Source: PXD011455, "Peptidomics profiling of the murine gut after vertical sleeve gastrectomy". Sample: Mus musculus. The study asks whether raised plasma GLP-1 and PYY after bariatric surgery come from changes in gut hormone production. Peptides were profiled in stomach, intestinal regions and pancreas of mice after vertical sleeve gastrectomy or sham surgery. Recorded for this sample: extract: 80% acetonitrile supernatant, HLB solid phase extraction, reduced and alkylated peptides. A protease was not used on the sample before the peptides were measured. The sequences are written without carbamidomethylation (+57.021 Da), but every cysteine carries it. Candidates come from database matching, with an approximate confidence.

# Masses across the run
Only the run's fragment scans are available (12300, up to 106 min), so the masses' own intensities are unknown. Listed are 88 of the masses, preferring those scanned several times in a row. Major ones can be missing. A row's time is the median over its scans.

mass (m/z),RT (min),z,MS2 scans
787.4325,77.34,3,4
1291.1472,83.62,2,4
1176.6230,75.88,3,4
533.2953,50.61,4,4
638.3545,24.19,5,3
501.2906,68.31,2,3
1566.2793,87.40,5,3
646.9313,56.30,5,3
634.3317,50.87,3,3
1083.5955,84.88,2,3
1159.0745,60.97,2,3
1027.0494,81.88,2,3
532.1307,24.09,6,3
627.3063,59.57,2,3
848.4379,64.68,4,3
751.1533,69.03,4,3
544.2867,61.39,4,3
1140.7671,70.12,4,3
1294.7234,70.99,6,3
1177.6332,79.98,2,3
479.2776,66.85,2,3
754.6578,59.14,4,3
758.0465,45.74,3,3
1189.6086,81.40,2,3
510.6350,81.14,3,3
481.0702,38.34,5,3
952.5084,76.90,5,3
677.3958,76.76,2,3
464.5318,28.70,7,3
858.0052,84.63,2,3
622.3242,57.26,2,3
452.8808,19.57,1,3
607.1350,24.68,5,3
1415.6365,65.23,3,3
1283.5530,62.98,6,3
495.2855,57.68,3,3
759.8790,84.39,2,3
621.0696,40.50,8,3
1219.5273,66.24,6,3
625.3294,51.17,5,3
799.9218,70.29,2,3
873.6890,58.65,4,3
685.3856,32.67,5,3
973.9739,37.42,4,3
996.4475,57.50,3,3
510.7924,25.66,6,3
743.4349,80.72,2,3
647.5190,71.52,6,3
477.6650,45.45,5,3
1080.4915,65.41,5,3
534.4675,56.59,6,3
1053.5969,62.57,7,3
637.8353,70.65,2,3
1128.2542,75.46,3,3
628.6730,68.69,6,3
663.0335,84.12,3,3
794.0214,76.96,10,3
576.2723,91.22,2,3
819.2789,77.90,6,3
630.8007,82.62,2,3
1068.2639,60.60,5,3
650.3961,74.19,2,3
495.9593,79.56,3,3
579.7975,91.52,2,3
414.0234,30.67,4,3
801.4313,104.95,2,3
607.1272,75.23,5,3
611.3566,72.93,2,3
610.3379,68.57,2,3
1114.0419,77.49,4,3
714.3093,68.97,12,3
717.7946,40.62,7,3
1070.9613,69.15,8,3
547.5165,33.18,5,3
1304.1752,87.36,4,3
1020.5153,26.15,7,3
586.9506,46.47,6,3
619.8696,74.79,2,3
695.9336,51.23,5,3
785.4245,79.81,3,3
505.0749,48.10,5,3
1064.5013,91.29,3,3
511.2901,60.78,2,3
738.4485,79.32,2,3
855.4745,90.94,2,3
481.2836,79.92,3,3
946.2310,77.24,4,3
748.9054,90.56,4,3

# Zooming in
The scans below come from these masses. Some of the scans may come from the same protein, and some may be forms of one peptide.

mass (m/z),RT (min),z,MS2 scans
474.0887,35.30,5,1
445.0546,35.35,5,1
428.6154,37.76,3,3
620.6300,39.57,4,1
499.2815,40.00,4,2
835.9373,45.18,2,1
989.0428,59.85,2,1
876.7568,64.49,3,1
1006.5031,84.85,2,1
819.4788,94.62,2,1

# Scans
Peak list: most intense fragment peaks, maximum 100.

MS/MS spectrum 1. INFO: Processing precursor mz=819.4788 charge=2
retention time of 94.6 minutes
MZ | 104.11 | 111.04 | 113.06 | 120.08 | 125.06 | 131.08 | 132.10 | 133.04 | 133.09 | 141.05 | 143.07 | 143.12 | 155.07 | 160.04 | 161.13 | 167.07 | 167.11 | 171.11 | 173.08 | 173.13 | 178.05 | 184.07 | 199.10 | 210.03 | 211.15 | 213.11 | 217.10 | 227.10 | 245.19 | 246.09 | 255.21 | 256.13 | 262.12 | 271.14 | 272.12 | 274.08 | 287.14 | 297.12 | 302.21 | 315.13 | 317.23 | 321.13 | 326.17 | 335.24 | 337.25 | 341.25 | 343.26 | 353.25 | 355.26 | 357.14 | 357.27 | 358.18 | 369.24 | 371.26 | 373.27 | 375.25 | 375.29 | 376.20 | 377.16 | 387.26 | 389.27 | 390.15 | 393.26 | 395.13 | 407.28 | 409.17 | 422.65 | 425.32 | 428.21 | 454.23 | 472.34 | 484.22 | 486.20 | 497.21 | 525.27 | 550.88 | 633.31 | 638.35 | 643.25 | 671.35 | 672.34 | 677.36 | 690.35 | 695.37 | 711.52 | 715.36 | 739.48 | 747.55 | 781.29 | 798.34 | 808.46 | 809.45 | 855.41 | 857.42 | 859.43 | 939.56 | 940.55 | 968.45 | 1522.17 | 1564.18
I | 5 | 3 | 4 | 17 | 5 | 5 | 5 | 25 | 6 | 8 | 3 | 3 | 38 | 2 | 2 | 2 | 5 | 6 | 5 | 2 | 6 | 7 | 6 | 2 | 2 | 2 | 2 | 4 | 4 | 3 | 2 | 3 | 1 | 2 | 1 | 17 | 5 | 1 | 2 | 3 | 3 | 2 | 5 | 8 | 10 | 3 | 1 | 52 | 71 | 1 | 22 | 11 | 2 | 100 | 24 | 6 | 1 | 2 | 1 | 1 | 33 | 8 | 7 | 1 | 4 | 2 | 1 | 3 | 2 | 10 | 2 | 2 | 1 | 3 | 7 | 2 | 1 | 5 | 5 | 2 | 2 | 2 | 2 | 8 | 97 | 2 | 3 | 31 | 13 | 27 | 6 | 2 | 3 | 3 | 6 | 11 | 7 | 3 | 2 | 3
Interpreted peaks: nothing assigned
Suggested sequence: not identified

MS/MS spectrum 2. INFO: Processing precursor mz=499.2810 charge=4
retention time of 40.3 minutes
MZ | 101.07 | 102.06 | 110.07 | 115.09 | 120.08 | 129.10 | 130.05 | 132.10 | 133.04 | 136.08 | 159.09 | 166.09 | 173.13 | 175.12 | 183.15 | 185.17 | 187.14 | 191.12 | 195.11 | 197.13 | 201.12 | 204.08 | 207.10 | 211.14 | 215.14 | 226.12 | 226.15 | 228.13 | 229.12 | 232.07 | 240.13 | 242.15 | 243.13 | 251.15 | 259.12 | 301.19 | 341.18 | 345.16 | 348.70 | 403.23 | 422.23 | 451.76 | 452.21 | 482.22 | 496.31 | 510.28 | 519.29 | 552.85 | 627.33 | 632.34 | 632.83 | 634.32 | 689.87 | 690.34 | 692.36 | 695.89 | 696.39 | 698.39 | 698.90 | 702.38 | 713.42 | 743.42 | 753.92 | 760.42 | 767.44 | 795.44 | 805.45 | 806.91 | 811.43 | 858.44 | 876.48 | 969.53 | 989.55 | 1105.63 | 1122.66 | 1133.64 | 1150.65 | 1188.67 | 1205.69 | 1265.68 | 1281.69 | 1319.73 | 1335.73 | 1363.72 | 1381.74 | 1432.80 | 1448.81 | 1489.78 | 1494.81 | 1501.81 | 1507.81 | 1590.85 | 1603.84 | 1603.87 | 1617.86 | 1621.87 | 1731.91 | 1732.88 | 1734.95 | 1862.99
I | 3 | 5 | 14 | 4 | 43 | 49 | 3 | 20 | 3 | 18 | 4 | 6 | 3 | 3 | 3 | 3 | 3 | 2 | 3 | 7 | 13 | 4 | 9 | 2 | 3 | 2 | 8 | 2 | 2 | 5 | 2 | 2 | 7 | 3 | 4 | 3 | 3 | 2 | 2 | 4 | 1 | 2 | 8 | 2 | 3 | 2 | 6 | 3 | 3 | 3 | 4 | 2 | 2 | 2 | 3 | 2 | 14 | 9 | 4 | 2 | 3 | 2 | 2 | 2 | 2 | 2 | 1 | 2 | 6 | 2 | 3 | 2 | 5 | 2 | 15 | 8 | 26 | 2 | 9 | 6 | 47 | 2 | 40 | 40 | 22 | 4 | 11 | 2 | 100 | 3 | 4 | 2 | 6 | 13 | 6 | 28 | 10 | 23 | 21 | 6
Interpreted peaks:
m/z 132.10: y1 +L
m/z 713.42: y6
m/z 232.07: b2 +CA
m/z 345.16: b3 +I
m/z 482.22: b4 +H
m/z 341.18: b6 2+ +AK
m/z 519.29: b9 2+ +RVT
m/z 1150.65: b10 +I
m/z 1281.69: b11 +M
m/z 689.87: b12 2+ +P
m/z 753.92: b13 2+ +K
m/z 1621.87: b14 +D
m/z 811.43: b14 2+
m/z 1734.95: b15 +I
m/z 1862.99: b16 +Q
m/z 242.15: y2-H2O
m/z 243.13: y2-NH3
m/z 696.39: y6-NH3
m/z 348.70: y6-NH3 2+
m/z 510.28: b9-H2O 2+
m/z 1133.64: b10-NH3
m/z 632.34: b11-H2O 2+
m/z 632.83: b11-NH3 2+
m/z 1603.87: b14-H2O
m/z 133.04: a1
m/z 204.08: a2
m/z 1122.66: a10
m/z 110.07: immonium H
Suggested sequence: CAIHAKRVTIMPKDIQL
Chance of being right: 99%
From: Histone H3.2 (H3c2, P84228) (or a close relative)

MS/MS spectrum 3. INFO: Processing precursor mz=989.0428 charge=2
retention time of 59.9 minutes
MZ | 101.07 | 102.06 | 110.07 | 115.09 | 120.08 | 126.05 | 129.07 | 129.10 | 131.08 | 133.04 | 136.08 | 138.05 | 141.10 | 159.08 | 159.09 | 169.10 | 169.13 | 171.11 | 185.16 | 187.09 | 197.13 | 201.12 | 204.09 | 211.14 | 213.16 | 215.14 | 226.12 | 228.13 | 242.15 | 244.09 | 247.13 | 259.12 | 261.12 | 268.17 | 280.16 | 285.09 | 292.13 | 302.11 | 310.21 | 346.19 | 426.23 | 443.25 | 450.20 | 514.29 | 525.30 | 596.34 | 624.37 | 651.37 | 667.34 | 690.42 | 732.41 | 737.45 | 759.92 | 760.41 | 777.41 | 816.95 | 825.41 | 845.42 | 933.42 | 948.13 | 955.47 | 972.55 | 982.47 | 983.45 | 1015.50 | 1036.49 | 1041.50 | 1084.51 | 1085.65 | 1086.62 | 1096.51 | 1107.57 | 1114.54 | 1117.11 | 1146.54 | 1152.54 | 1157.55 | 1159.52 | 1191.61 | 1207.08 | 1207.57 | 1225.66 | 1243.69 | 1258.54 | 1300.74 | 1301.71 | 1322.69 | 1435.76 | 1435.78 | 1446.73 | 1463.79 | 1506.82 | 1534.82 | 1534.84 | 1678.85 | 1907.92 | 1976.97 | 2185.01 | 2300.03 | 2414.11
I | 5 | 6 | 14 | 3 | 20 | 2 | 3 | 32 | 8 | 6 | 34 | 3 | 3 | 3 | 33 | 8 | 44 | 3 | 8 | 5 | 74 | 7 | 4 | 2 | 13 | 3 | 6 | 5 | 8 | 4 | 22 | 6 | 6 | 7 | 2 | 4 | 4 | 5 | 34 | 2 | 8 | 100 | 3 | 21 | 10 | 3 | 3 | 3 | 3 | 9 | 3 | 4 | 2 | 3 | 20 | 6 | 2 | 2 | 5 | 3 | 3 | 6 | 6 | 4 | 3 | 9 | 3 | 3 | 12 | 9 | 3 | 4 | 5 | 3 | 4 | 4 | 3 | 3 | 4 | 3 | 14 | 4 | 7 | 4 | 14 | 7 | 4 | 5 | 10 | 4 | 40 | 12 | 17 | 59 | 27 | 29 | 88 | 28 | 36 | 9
Interpreted peaks:
m/z 247.13: y2 +LD
m/z 346.19: y3 +V
m/z 443.25: y4 +P
m/z 514.29: y5 +A
m/z 213.16: b2 +VI
m/z 690.42: b6
m/z 972.55: b9 +PGQ
m/z 1085.65: b10 +I
m/z 1300.74: b13 +SAG
m/z 1463.79: b14 +Y
m/z 732.41: b14 2+
m/z 1534.84: b15 +A
m/z 185.16: a2
m/z 268.17: internal-APV
m/z 292.13: internal-AGY
m/z 310.21: internal-PVL
m/z 101.07: immonium Q
m/z 110.07: immonium H
m/z 136.08: immonium Y
Suggested sequence: VIILNHPGQISAGYAPVLD
Chance of being right: 99%
From: Elongation factor 1-alpha 1 (Eef1a1, P10126)

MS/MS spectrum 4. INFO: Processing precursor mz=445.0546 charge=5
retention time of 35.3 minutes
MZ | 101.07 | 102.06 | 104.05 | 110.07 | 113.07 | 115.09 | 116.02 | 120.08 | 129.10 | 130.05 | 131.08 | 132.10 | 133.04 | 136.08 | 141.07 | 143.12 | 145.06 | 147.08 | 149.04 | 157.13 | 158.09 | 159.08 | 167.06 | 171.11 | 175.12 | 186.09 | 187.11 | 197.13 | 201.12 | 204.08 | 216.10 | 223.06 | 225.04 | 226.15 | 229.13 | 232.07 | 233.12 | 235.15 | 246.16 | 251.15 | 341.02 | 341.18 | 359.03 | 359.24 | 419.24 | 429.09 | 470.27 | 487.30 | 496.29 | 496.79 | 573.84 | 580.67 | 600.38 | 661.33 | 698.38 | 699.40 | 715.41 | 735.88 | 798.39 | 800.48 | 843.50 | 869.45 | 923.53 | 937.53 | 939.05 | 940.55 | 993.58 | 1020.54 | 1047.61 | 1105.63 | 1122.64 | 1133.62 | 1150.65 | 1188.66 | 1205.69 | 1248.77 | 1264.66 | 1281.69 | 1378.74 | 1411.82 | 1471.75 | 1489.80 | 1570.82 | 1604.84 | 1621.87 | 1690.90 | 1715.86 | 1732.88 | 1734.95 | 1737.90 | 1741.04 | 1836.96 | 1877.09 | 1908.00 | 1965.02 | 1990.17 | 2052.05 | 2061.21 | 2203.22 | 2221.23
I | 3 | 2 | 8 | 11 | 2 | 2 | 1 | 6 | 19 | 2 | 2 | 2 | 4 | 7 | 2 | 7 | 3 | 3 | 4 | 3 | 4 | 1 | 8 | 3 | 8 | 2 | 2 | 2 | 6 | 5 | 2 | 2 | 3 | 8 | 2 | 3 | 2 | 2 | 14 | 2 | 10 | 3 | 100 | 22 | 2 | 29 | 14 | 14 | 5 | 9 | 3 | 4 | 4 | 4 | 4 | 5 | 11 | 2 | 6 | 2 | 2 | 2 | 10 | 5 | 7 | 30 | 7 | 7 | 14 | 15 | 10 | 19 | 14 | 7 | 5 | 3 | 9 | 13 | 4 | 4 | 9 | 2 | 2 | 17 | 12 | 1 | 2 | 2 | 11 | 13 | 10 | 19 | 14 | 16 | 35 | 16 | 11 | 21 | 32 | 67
Relative to scan 2, this peptide measures about 227.14 Da heavier. The peaks in common include scan 2's b2, b6 2+, b10, b11, b14 and b15. Shifted by that mass: that scan's y1 to 359.24 (y3 here), y6 to 940.55 (y8 here).
Interpreted peaks:
m/z 175.12: y1 +R
m/z 246.16: y2 +A
m/z 359.24: y3 +L
m/z 487.30: y4 +Q
m/z 600.38: y5 +I
m/z 715.41: y6 +D
m/z 843.50: y7 +K
m/z 940.55: y8 +P
m/z 1877.09: y16
m/z 939.05: y16 2+
m/z 1990.17: y17 +I
m/z 2061.21: y18 +A
m/z 232.07: b2 +CA
m/z 341.18: b6 2+
m/z 1150.65: b10
m/z 1281.69: b11 +M
m/z 1378.74: b12 +P
m/z 1621.87: b14 +KD
m/z 1734.95: b15 +I
m/z 158.09: y1-NH3
m/z 229.13: y2-NH3
m/z 470.27: y4-NH3
m/z 698.38: y6-NH3
m/z 923.53: y8-NH3
m/z 1020.54: b9-NH3
m/z 1133.62: b10-NH3
m/z 1264.66: b11-NH3
m/z 1489.80: b13-NH3
m/z 1604.84: b14-NH3
m/z 133.04: a1
m/z 204.08: a2
m/z 2221.23: p
m/z 101.07: immonium Q
m/z 104.05: immonium M
m/z 110.07: immonium H
Suggested sequence: CAIHAKRVTIMPKDIQLAR
Chance of being right: 99%
From: Histone H3.2 (H3c2, P84228) (or a close relative)

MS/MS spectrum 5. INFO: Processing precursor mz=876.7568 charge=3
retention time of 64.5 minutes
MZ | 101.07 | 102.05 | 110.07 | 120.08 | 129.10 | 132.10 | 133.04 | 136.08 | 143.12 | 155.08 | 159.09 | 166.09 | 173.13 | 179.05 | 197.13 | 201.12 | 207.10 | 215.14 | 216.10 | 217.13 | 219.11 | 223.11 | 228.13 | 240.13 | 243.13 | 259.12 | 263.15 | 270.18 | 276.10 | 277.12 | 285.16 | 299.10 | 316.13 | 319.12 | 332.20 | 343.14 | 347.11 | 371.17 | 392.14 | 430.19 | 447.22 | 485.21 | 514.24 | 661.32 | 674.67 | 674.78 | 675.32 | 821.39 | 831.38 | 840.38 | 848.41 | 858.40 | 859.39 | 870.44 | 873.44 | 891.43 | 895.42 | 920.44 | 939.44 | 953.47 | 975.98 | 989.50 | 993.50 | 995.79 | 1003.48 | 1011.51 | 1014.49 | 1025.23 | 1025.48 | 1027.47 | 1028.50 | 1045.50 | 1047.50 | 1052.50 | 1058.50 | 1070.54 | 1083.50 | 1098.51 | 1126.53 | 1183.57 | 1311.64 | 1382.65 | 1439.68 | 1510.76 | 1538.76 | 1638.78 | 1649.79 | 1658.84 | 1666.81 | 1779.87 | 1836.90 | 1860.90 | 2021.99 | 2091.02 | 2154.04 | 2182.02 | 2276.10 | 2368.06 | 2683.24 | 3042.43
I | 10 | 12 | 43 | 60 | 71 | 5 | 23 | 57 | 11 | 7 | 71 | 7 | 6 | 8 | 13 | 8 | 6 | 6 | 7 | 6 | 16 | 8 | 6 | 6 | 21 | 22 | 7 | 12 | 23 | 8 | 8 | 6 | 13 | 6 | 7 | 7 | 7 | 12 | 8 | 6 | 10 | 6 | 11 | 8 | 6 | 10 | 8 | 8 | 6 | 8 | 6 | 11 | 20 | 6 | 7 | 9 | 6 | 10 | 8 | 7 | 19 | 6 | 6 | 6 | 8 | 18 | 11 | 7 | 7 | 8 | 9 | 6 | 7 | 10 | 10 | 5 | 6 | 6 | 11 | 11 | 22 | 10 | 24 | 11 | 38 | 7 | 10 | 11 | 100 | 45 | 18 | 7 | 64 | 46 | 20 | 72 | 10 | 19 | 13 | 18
Interpreted peaks:
m/z 132.10: y1 +L
m/z 447.22: y3 +WE
m/z 1027.47: b8
m/z 514.24: b8 2+
m/z 1126.53: b9 +V
m/z 1183.57: b10 +G
m/z 1311.64: b11 +Q
m/z 1382.65: b12 +A
m/z 1439.68: b13 +G
m/z 1538.76: b14 +V
m/z 1666.81: b15 +Q
m/z 1779.87: b16 +I
m/z 1836.90: b17 +G
m/z 975.98: b18 2+ +N
m/z 2021.99: b19 +A
m/z 1011.51: b19 2+
m/z 2182.02: b20 +C
m/z 243.13: y2-H2O
m/z 1649.79: b15-NH3
m/z 1510.76: a14
m/z 2154.04: a20
m/z 173.13: internal-IS-CO
m/z 201.12: internal-IS
m/z 228.13: internal-VQ
m/z 285.16: internal-VGQ
m/z 316.13: internal-WE
m/z 319.12: internal-CW-CO
m/z 347.11: internal-CW
m/z 101.07: immonium Q
m/z 102.05: immonium E
m/z 110.07: immonium H
m/z 133.04: immonium C(cam)
m/z 159.09: immonium W
Suggested sequence: MRECISIHVGQAGVQIGNACWEL
Chance of being right: 99%
From: Tubulin alpha-1A chain (Tuba1a, P68369) (or a close relative)

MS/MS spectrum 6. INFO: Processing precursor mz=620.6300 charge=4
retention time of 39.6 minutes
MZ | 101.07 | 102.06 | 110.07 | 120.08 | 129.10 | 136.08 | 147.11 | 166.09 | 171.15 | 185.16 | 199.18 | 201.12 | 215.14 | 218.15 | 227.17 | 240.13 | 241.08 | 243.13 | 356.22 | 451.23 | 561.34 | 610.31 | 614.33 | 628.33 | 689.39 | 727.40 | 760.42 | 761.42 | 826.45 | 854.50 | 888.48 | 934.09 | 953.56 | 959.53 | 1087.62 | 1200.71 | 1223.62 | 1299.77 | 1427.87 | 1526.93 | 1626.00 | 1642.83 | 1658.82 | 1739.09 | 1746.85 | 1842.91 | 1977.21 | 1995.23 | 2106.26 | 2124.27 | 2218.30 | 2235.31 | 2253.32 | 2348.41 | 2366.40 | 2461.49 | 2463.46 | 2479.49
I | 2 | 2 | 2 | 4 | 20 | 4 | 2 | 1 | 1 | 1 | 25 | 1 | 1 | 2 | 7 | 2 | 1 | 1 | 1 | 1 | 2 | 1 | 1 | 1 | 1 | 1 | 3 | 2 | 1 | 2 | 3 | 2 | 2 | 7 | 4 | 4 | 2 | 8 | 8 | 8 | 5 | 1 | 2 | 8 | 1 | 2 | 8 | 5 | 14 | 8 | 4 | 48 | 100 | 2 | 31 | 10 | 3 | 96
Interpreted peaks:
m/z 147.11: y1 +K
m/z 218.15: y2 +A
m/z 561.34: y5 +SQK
m/z 689.39: y6 +Q
m/z 760.42: y7 +A
m/z 888.48: y8 +Q
m/z 959.53: y9 +A
m/z 1087.62: y10 +K
m/z 1200.71: y11 +L
m/z 1299.77: y12 +V
m/z 1427.87: y13 +K
m/z 1526.93: y14 +V
m/z 1626.00: y15 +V
m/z 1739.09: y16 +I
m/z 934.09: y17 2+ +K
m/z 1995.23: y18 +Q
m/z 2124.27: y19 +E
m/z 2253.32: y20 +E
m/z 2366.40: y21 +I
m/z 227.17: b2 +LI
m/z 356.22: b3 +E
m/z 854.50: b7
m/z 953.56: b8 +V
m/z 129.10: y1-H2O
m/z 201.12: y2-NH3
m/z 1977.21: y18-H2O
m/z 2106.26: y19-H2O
m/z 2235.31: y20-H2O
m/z 2348.41: y21-H2O
m/z 199.18: a2
m/z 2479.49: p
m/z 215.14: internal-IE-CO
m/z 243.13: internal-IE
m/z 102.06: immonium E
Suggested sequence: LIEEQKIVVKVLKAQAQSQKAK
Chance of being right: 99%
From: Large ribosomal subunit protein eL34 (Rpl34, Q9D1R9)

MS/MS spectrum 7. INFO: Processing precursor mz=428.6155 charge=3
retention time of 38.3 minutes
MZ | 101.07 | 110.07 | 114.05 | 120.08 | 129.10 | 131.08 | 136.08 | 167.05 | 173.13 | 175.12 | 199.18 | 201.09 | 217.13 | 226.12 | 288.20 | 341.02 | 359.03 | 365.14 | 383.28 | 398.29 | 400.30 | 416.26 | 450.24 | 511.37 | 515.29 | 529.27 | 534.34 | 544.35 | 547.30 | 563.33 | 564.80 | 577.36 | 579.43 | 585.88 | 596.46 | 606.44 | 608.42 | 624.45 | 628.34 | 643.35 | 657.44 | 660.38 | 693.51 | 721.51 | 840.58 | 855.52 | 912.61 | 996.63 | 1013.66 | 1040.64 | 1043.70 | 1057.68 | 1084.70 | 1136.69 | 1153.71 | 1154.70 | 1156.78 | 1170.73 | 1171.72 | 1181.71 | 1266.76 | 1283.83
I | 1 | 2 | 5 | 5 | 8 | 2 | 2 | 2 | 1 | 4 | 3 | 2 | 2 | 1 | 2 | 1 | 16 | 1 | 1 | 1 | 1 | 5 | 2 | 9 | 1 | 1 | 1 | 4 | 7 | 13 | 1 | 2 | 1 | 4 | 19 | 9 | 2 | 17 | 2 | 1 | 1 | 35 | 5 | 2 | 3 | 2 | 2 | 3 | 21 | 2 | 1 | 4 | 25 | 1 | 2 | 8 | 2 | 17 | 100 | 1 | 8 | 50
Interpreted peaks:
m/z 288.20: y2 +RL
m/z 563.33: y4 +FQ
m/z 660.38: y5 +P
m/z 585.88: y9 2+
m/z 383.28: b3 +LIR
m/z 511.37: b4 +K
m/z 624.45: b5 +L
m/z 721.51: b6 +P
m/z 996.63: b8 +FQ
m/z 643.35: y5-NH3
m/z 1040.64: y8-NH3
m/z 577.36: y9-NH3 2+
m/z 606.44: b5-H2O
m/z 199.18: a2
m/z 596.46: a5
m/z 693.51: a6
m/z 1283.83: p
m/z 398.29: internal-IRK
m/z 120.08: immonium F
Suggested sequence: LIRKLPFQRL
Chance of being right: 99%
From: Histone H3.2 (H3c2, P84228) (or a close relative)

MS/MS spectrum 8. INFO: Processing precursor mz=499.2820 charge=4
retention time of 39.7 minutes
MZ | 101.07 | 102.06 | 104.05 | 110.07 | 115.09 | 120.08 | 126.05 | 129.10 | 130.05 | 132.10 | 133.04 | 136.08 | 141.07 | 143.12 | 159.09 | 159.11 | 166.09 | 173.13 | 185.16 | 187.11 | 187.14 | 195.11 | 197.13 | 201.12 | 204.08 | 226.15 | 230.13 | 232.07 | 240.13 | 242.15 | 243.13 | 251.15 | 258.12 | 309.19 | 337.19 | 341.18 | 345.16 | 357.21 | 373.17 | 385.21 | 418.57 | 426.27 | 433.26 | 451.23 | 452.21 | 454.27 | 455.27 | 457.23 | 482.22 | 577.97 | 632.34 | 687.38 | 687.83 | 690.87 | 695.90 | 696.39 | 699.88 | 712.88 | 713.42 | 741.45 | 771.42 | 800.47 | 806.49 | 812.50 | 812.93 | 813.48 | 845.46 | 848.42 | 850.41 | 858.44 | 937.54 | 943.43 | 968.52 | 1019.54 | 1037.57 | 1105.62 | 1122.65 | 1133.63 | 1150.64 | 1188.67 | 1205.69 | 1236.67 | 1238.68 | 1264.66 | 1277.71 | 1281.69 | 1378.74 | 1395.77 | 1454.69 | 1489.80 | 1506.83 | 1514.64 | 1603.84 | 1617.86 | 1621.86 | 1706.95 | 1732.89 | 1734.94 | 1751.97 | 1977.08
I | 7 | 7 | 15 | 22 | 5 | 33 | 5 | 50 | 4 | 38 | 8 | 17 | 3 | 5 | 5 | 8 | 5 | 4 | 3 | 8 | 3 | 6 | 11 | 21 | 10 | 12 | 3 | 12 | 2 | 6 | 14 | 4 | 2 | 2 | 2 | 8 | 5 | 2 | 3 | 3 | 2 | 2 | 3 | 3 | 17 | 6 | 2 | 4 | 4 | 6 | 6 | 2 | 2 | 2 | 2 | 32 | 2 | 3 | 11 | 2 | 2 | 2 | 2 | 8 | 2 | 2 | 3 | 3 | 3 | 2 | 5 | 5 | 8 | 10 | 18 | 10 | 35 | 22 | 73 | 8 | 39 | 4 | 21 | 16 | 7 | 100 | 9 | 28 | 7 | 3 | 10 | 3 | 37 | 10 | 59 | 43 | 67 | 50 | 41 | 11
The same precursor as scan 2. Shared peaks include that scan's b4, b6 2+, b10, b11, b14, b15, y1 and y6.
Interpreted peaks:
m/z 132.10: y1 +L
m/z 713.42: y6
m/z 357.21: y6 2+
m/z 232.07: b2 +CA
m/z 345.16: b3 +I
m/z 482.22: b4 +H
m/z 341.18: b6 2+ +AK
m/z 1037.57: b9 +RVT
m/z 1150.64: b10 +I
m/z 1281.69: b11 +M
m/z 1378.74: b12 +P
m/z 1506.83: b13 +K
m/z 1621.86: b14 +D
m/z 1734.94: b15 +I
m/z 242.15: y2-H2O
m/z 243.13: y2-NH3
m/z 696.39: y6-NH3
m/z 1019.54: b9-H2O
m/z 1133.63: b10-NH3
m/z 1264.66: b11-NH3
m/z 632.34: b11-H2O 2+
m/z 1489.80: b13-NH3
m/z 1603.84: b14-H2O
m/z 133.04: a1
m/z 204.08: a2
m/z 1122.65: a10
m/z 1706.95: a15
m/z 173.13: internal-VT-CO
m/z 201.12: internal-VT
m/z 226.15: internal-PK
m/z 251.15: internal-IH
m/z 101.07: immonium Q
m/z 104.05: immonium M
m/z 110.07: immonium H
Suggested sequence: CAIHAKRVTIMPKDIQL
Chance of being right: 99%
From: Histone H3.2 (H3c2, P84228) (or a close relative)

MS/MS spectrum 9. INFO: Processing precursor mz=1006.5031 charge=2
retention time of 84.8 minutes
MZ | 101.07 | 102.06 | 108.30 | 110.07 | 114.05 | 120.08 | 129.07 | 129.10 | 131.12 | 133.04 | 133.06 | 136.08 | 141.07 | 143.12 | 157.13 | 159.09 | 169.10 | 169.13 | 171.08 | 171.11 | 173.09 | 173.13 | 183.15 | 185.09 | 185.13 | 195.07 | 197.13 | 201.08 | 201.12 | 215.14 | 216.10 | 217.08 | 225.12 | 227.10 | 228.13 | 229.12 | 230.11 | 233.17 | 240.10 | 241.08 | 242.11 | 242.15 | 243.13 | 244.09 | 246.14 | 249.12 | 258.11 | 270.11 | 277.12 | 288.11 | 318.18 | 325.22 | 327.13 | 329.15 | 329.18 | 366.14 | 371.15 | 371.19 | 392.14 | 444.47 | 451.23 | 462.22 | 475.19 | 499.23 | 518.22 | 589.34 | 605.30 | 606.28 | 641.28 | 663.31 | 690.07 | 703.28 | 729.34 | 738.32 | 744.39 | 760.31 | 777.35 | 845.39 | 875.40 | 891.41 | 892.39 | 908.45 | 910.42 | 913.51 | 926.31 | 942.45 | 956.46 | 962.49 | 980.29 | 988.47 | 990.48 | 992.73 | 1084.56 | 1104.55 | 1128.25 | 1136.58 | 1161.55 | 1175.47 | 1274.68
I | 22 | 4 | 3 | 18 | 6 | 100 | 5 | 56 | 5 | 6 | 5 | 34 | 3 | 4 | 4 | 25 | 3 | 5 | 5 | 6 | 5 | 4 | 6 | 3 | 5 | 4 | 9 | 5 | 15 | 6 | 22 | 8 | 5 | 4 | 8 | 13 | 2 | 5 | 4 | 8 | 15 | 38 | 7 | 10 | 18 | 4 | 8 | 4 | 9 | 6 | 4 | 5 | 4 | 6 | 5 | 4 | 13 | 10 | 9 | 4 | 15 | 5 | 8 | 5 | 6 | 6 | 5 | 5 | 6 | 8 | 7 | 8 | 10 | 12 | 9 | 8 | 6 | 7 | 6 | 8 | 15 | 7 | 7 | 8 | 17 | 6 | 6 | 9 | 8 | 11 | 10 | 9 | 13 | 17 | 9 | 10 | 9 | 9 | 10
Interpreted peaks:
m/z 246.14: y2 +NL
m/z 462.22: y4 +DT
m/z 738.32: y6 +FE
m/z 908.45: y8 +GL
m/z 242.15: b2 +LQ
m/z 371.19: b3 +E
m/z 729.34: b7
m/z 892.39: b8 +Y
m/z 1104.55: b10 +LV
m/z 1274.68: b12 +GL
m/z 228.13: y2-H2O
m/z 229.12: y2-NH3
m/z 329.18: y3-H2O
m/z 891.41: y8-NH3
m/z 990.48: y9-NH3
m/z 225.12: b2-NH3
m/z 641.28: b6-NH3
m/z 988.47: b9-NH3
m/z 318.18: internal-GLF
m/z 329.15: internal-QEA
m/z 101.07: immonium Q
m/z 102.06: immonium E
m/z 120.08: immonium F
m/z 136.08: immonium Y
Suggested sequence: LQEASEAYLVGLFEDTNL
Chance of being right: 90%
From: Histone H3.2 (H3c2, P84228) (or a close relative)

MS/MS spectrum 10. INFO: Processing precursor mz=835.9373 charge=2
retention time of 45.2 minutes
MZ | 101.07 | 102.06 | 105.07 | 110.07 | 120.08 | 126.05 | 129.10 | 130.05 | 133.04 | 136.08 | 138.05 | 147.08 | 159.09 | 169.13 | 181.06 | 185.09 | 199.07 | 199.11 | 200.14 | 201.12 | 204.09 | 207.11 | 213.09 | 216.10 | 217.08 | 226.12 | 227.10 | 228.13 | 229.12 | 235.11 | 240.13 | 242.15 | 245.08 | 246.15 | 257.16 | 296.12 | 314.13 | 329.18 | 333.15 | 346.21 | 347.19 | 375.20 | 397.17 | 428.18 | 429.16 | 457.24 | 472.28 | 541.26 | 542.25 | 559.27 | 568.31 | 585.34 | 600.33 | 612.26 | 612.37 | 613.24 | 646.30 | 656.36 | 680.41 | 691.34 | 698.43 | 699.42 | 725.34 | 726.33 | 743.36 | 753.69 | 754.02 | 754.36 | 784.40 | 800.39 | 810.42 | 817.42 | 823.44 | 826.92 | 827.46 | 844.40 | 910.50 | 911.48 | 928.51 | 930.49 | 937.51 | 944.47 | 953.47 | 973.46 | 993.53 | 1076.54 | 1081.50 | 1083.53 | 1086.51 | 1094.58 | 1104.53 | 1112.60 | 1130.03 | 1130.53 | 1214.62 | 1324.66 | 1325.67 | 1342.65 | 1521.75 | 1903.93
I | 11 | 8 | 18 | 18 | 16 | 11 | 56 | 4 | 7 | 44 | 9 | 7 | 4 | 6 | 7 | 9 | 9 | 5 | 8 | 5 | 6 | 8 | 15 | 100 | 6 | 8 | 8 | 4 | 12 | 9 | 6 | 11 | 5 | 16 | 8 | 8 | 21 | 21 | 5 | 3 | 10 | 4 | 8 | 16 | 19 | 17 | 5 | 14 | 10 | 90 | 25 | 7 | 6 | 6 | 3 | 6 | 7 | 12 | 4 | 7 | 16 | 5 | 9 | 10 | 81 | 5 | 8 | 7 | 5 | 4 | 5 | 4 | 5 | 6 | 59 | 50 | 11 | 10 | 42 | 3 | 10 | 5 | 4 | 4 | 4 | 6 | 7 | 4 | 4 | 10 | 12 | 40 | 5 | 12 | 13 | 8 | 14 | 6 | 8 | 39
Interpreted peaks:
m/z 246.15: y2 +NL
m/z 347.19: y3 +T
m/z 559.27: y5 +PD
m/z 646.30: y6 +S
m/z 743.36: y7 +P
m/z 844.40: y8 +T
m/z 973.46: y9 +E
m/z 1214.62: y11 +KL
m/z 216.10: b2 +SQ
m/z 329.18: b3 +I
m/z 457.24: b4 +Q
m/z 585.34: b5 +K
m/z 698.43: b6 +L
m/z 827.46: b7 +E
m/z 928.51: b8 +T
m/z 1112.60: b10 +PS
m/z 1324.66: b12 +PD
m/z 228.13: y2-H2O
m/z 229.12: y2-NH3
m/z 541.26: y5-H2O
m/z 542.25: y5-NH3
m/z 725.34: y7-H2O
m/z 726.33: y7-NH3
m/z 1325.67: y12-NH3
m/z 199.07: b2-NH3
m/z 568.31: b5-NH3
m/z 680.41: b6-H2O
m/z 910.50: b8-H2O
m/z 911.48: b8-NH3
m/z 1094.58: b10-H2O
m/z 1521.75: b14-H2O
m/z 826.92: p-H2O 2+
m/z 185.09: internal-PS
m/z 199.11: internal-TP
m/z 213.09: internal-PD
m/z 217.08: internal-DT
m/z 242.15: internal-QI
m/z 257.16: internal-QK
m/z 296.12: internal-PDT-H2O
m/z 314.13: internal-PDT
m/z 397.17: internal-PSPD
m/z 428.18: internal-PDTN
m/z 472.28: internal-KLET
m/z 612.26: internal-PSPDTN
m/z 101.07: immonium Q
m/z 102.06: immonium E
Suggested sequence: SQIQKLETPSPDTNL
Chance of being right: 99%
From: EP1 (Lypd8l, Q6YI28)

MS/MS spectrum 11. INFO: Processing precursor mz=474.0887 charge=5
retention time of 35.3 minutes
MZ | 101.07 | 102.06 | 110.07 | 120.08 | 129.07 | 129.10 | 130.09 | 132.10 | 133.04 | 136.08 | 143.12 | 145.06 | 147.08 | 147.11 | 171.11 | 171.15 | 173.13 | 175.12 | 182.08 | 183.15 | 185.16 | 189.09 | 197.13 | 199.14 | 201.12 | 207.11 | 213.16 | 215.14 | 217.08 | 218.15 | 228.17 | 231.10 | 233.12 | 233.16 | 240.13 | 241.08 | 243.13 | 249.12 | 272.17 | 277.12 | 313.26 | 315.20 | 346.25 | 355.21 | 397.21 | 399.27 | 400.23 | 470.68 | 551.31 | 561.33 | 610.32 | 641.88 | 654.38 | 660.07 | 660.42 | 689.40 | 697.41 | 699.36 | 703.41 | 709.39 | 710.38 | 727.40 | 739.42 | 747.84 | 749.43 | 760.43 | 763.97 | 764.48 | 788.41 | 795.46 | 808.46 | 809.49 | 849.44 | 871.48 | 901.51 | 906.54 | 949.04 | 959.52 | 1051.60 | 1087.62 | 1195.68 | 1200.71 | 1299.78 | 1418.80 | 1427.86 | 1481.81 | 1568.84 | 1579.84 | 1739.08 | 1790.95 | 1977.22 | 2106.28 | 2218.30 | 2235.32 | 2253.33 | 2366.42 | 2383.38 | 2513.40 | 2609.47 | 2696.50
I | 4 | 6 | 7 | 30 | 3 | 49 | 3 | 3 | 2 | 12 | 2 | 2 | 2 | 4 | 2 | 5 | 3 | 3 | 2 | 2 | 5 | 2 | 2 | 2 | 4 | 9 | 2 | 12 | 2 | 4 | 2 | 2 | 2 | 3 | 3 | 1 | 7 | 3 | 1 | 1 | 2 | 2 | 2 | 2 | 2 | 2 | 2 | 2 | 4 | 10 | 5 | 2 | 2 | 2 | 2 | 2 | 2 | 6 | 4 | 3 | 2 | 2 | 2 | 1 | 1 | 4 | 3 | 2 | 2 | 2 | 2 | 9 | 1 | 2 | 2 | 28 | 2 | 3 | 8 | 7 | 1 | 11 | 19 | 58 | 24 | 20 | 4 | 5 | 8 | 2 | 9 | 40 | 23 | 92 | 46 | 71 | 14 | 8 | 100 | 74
Relative to scan 6, this peptide measures about 113.08 Da lighter. Shared peaks include that scan's y7, y9, y10, y11, y12, y13, y16 and y20. Moved by the same mass: scan 6's b3 to 243.13 (b2 here).
Interpreted peaks:
m/z 147.11: y1 +K
m/z 218.15: y2 +A
m/z 346.25: y3 +K
m/z 561.33: y5 +SQ
m/z 689.40: y6 +Q
m/z 760.43: y7 +A
m/z 959.52: y9 +AQ
m/z 1087.62: y10 +K
m/z 1200.71: y11 +L
m/z 1299.78: y12 +V
m/z 1427.86: y13 +K
m/z 763.97: y14 2+ +V
m/z 1739.08: y16 +IV
m/z 2253.33: y20
m/z 243.13: b2 +IE
m/z 129.10: y1-H2O
m/z 130.09: y1-NH3
m/z 201.12: y2-NH3
m/z 641.88: y12-NH3 2+
m/z 1977.22: y18-H2O
m/z 2106.28: y19-H2O
m/z 2235.32: y20-H2O
m/z 610.32: b5-H2O
m/z 215.14: a2
m/z 470.68: p-NH3 5+
m/z 2366.42: p
m/z 102.06: immonium E
Suggested sequence: IEEQKIVVKVLKAQAQSQKAK
Chance of being right: 85%
Other candidates: IEEQKVIVKVLKAQAQSQKAK (15%)
These differ by one swap of neighbours.
From: Large ribosomal subunit protein eL34 (Rpl34, Q9D1R9)

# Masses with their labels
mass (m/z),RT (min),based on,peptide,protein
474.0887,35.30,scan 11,IEEQKIVVKVLKAQAQSQKAK,Rpl34
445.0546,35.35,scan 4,CAIHAKRVTIMPKDIQLAR,H3c2 (or a close relative)
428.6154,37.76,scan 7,LIRKLPFQRL,H3c2 (or a close relative)
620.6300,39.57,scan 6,LIEEQKIVVKVLKAQAQSQKAK,Rpl34
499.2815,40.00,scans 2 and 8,CAIHAKRVTIMPKDIQL,H3c2 (or a close relative)
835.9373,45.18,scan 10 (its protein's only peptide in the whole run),SQIQKLETPSPDTNL,Lypd8l (rests on one peptide)
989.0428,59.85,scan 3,VIILNHPGQISAGYAPVLD,Eef1a1
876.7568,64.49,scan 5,MRECISIHVGQAGVQIGNACWEL,Tuba1a (or a close relative)
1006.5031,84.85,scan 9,LQEASEAYLVGLFEDTNL,H3c2 (or a close relative)
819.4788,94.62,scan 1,unknown,-

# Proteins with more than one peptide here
- Scans 2, 4, 7, 8 and 9: 4 peptides of Histone H3.2 (H3c2, P84228). These scans cover residues 62-71 and 93-129 of its 136 residues. Each could also come from a close relative.
- Scans 6 and 11: 2 peptides of Large ribosomal subunit protein eL34 (Rpl34, Q9D1R9). These scans cover residues 96-117 of its 117 residues.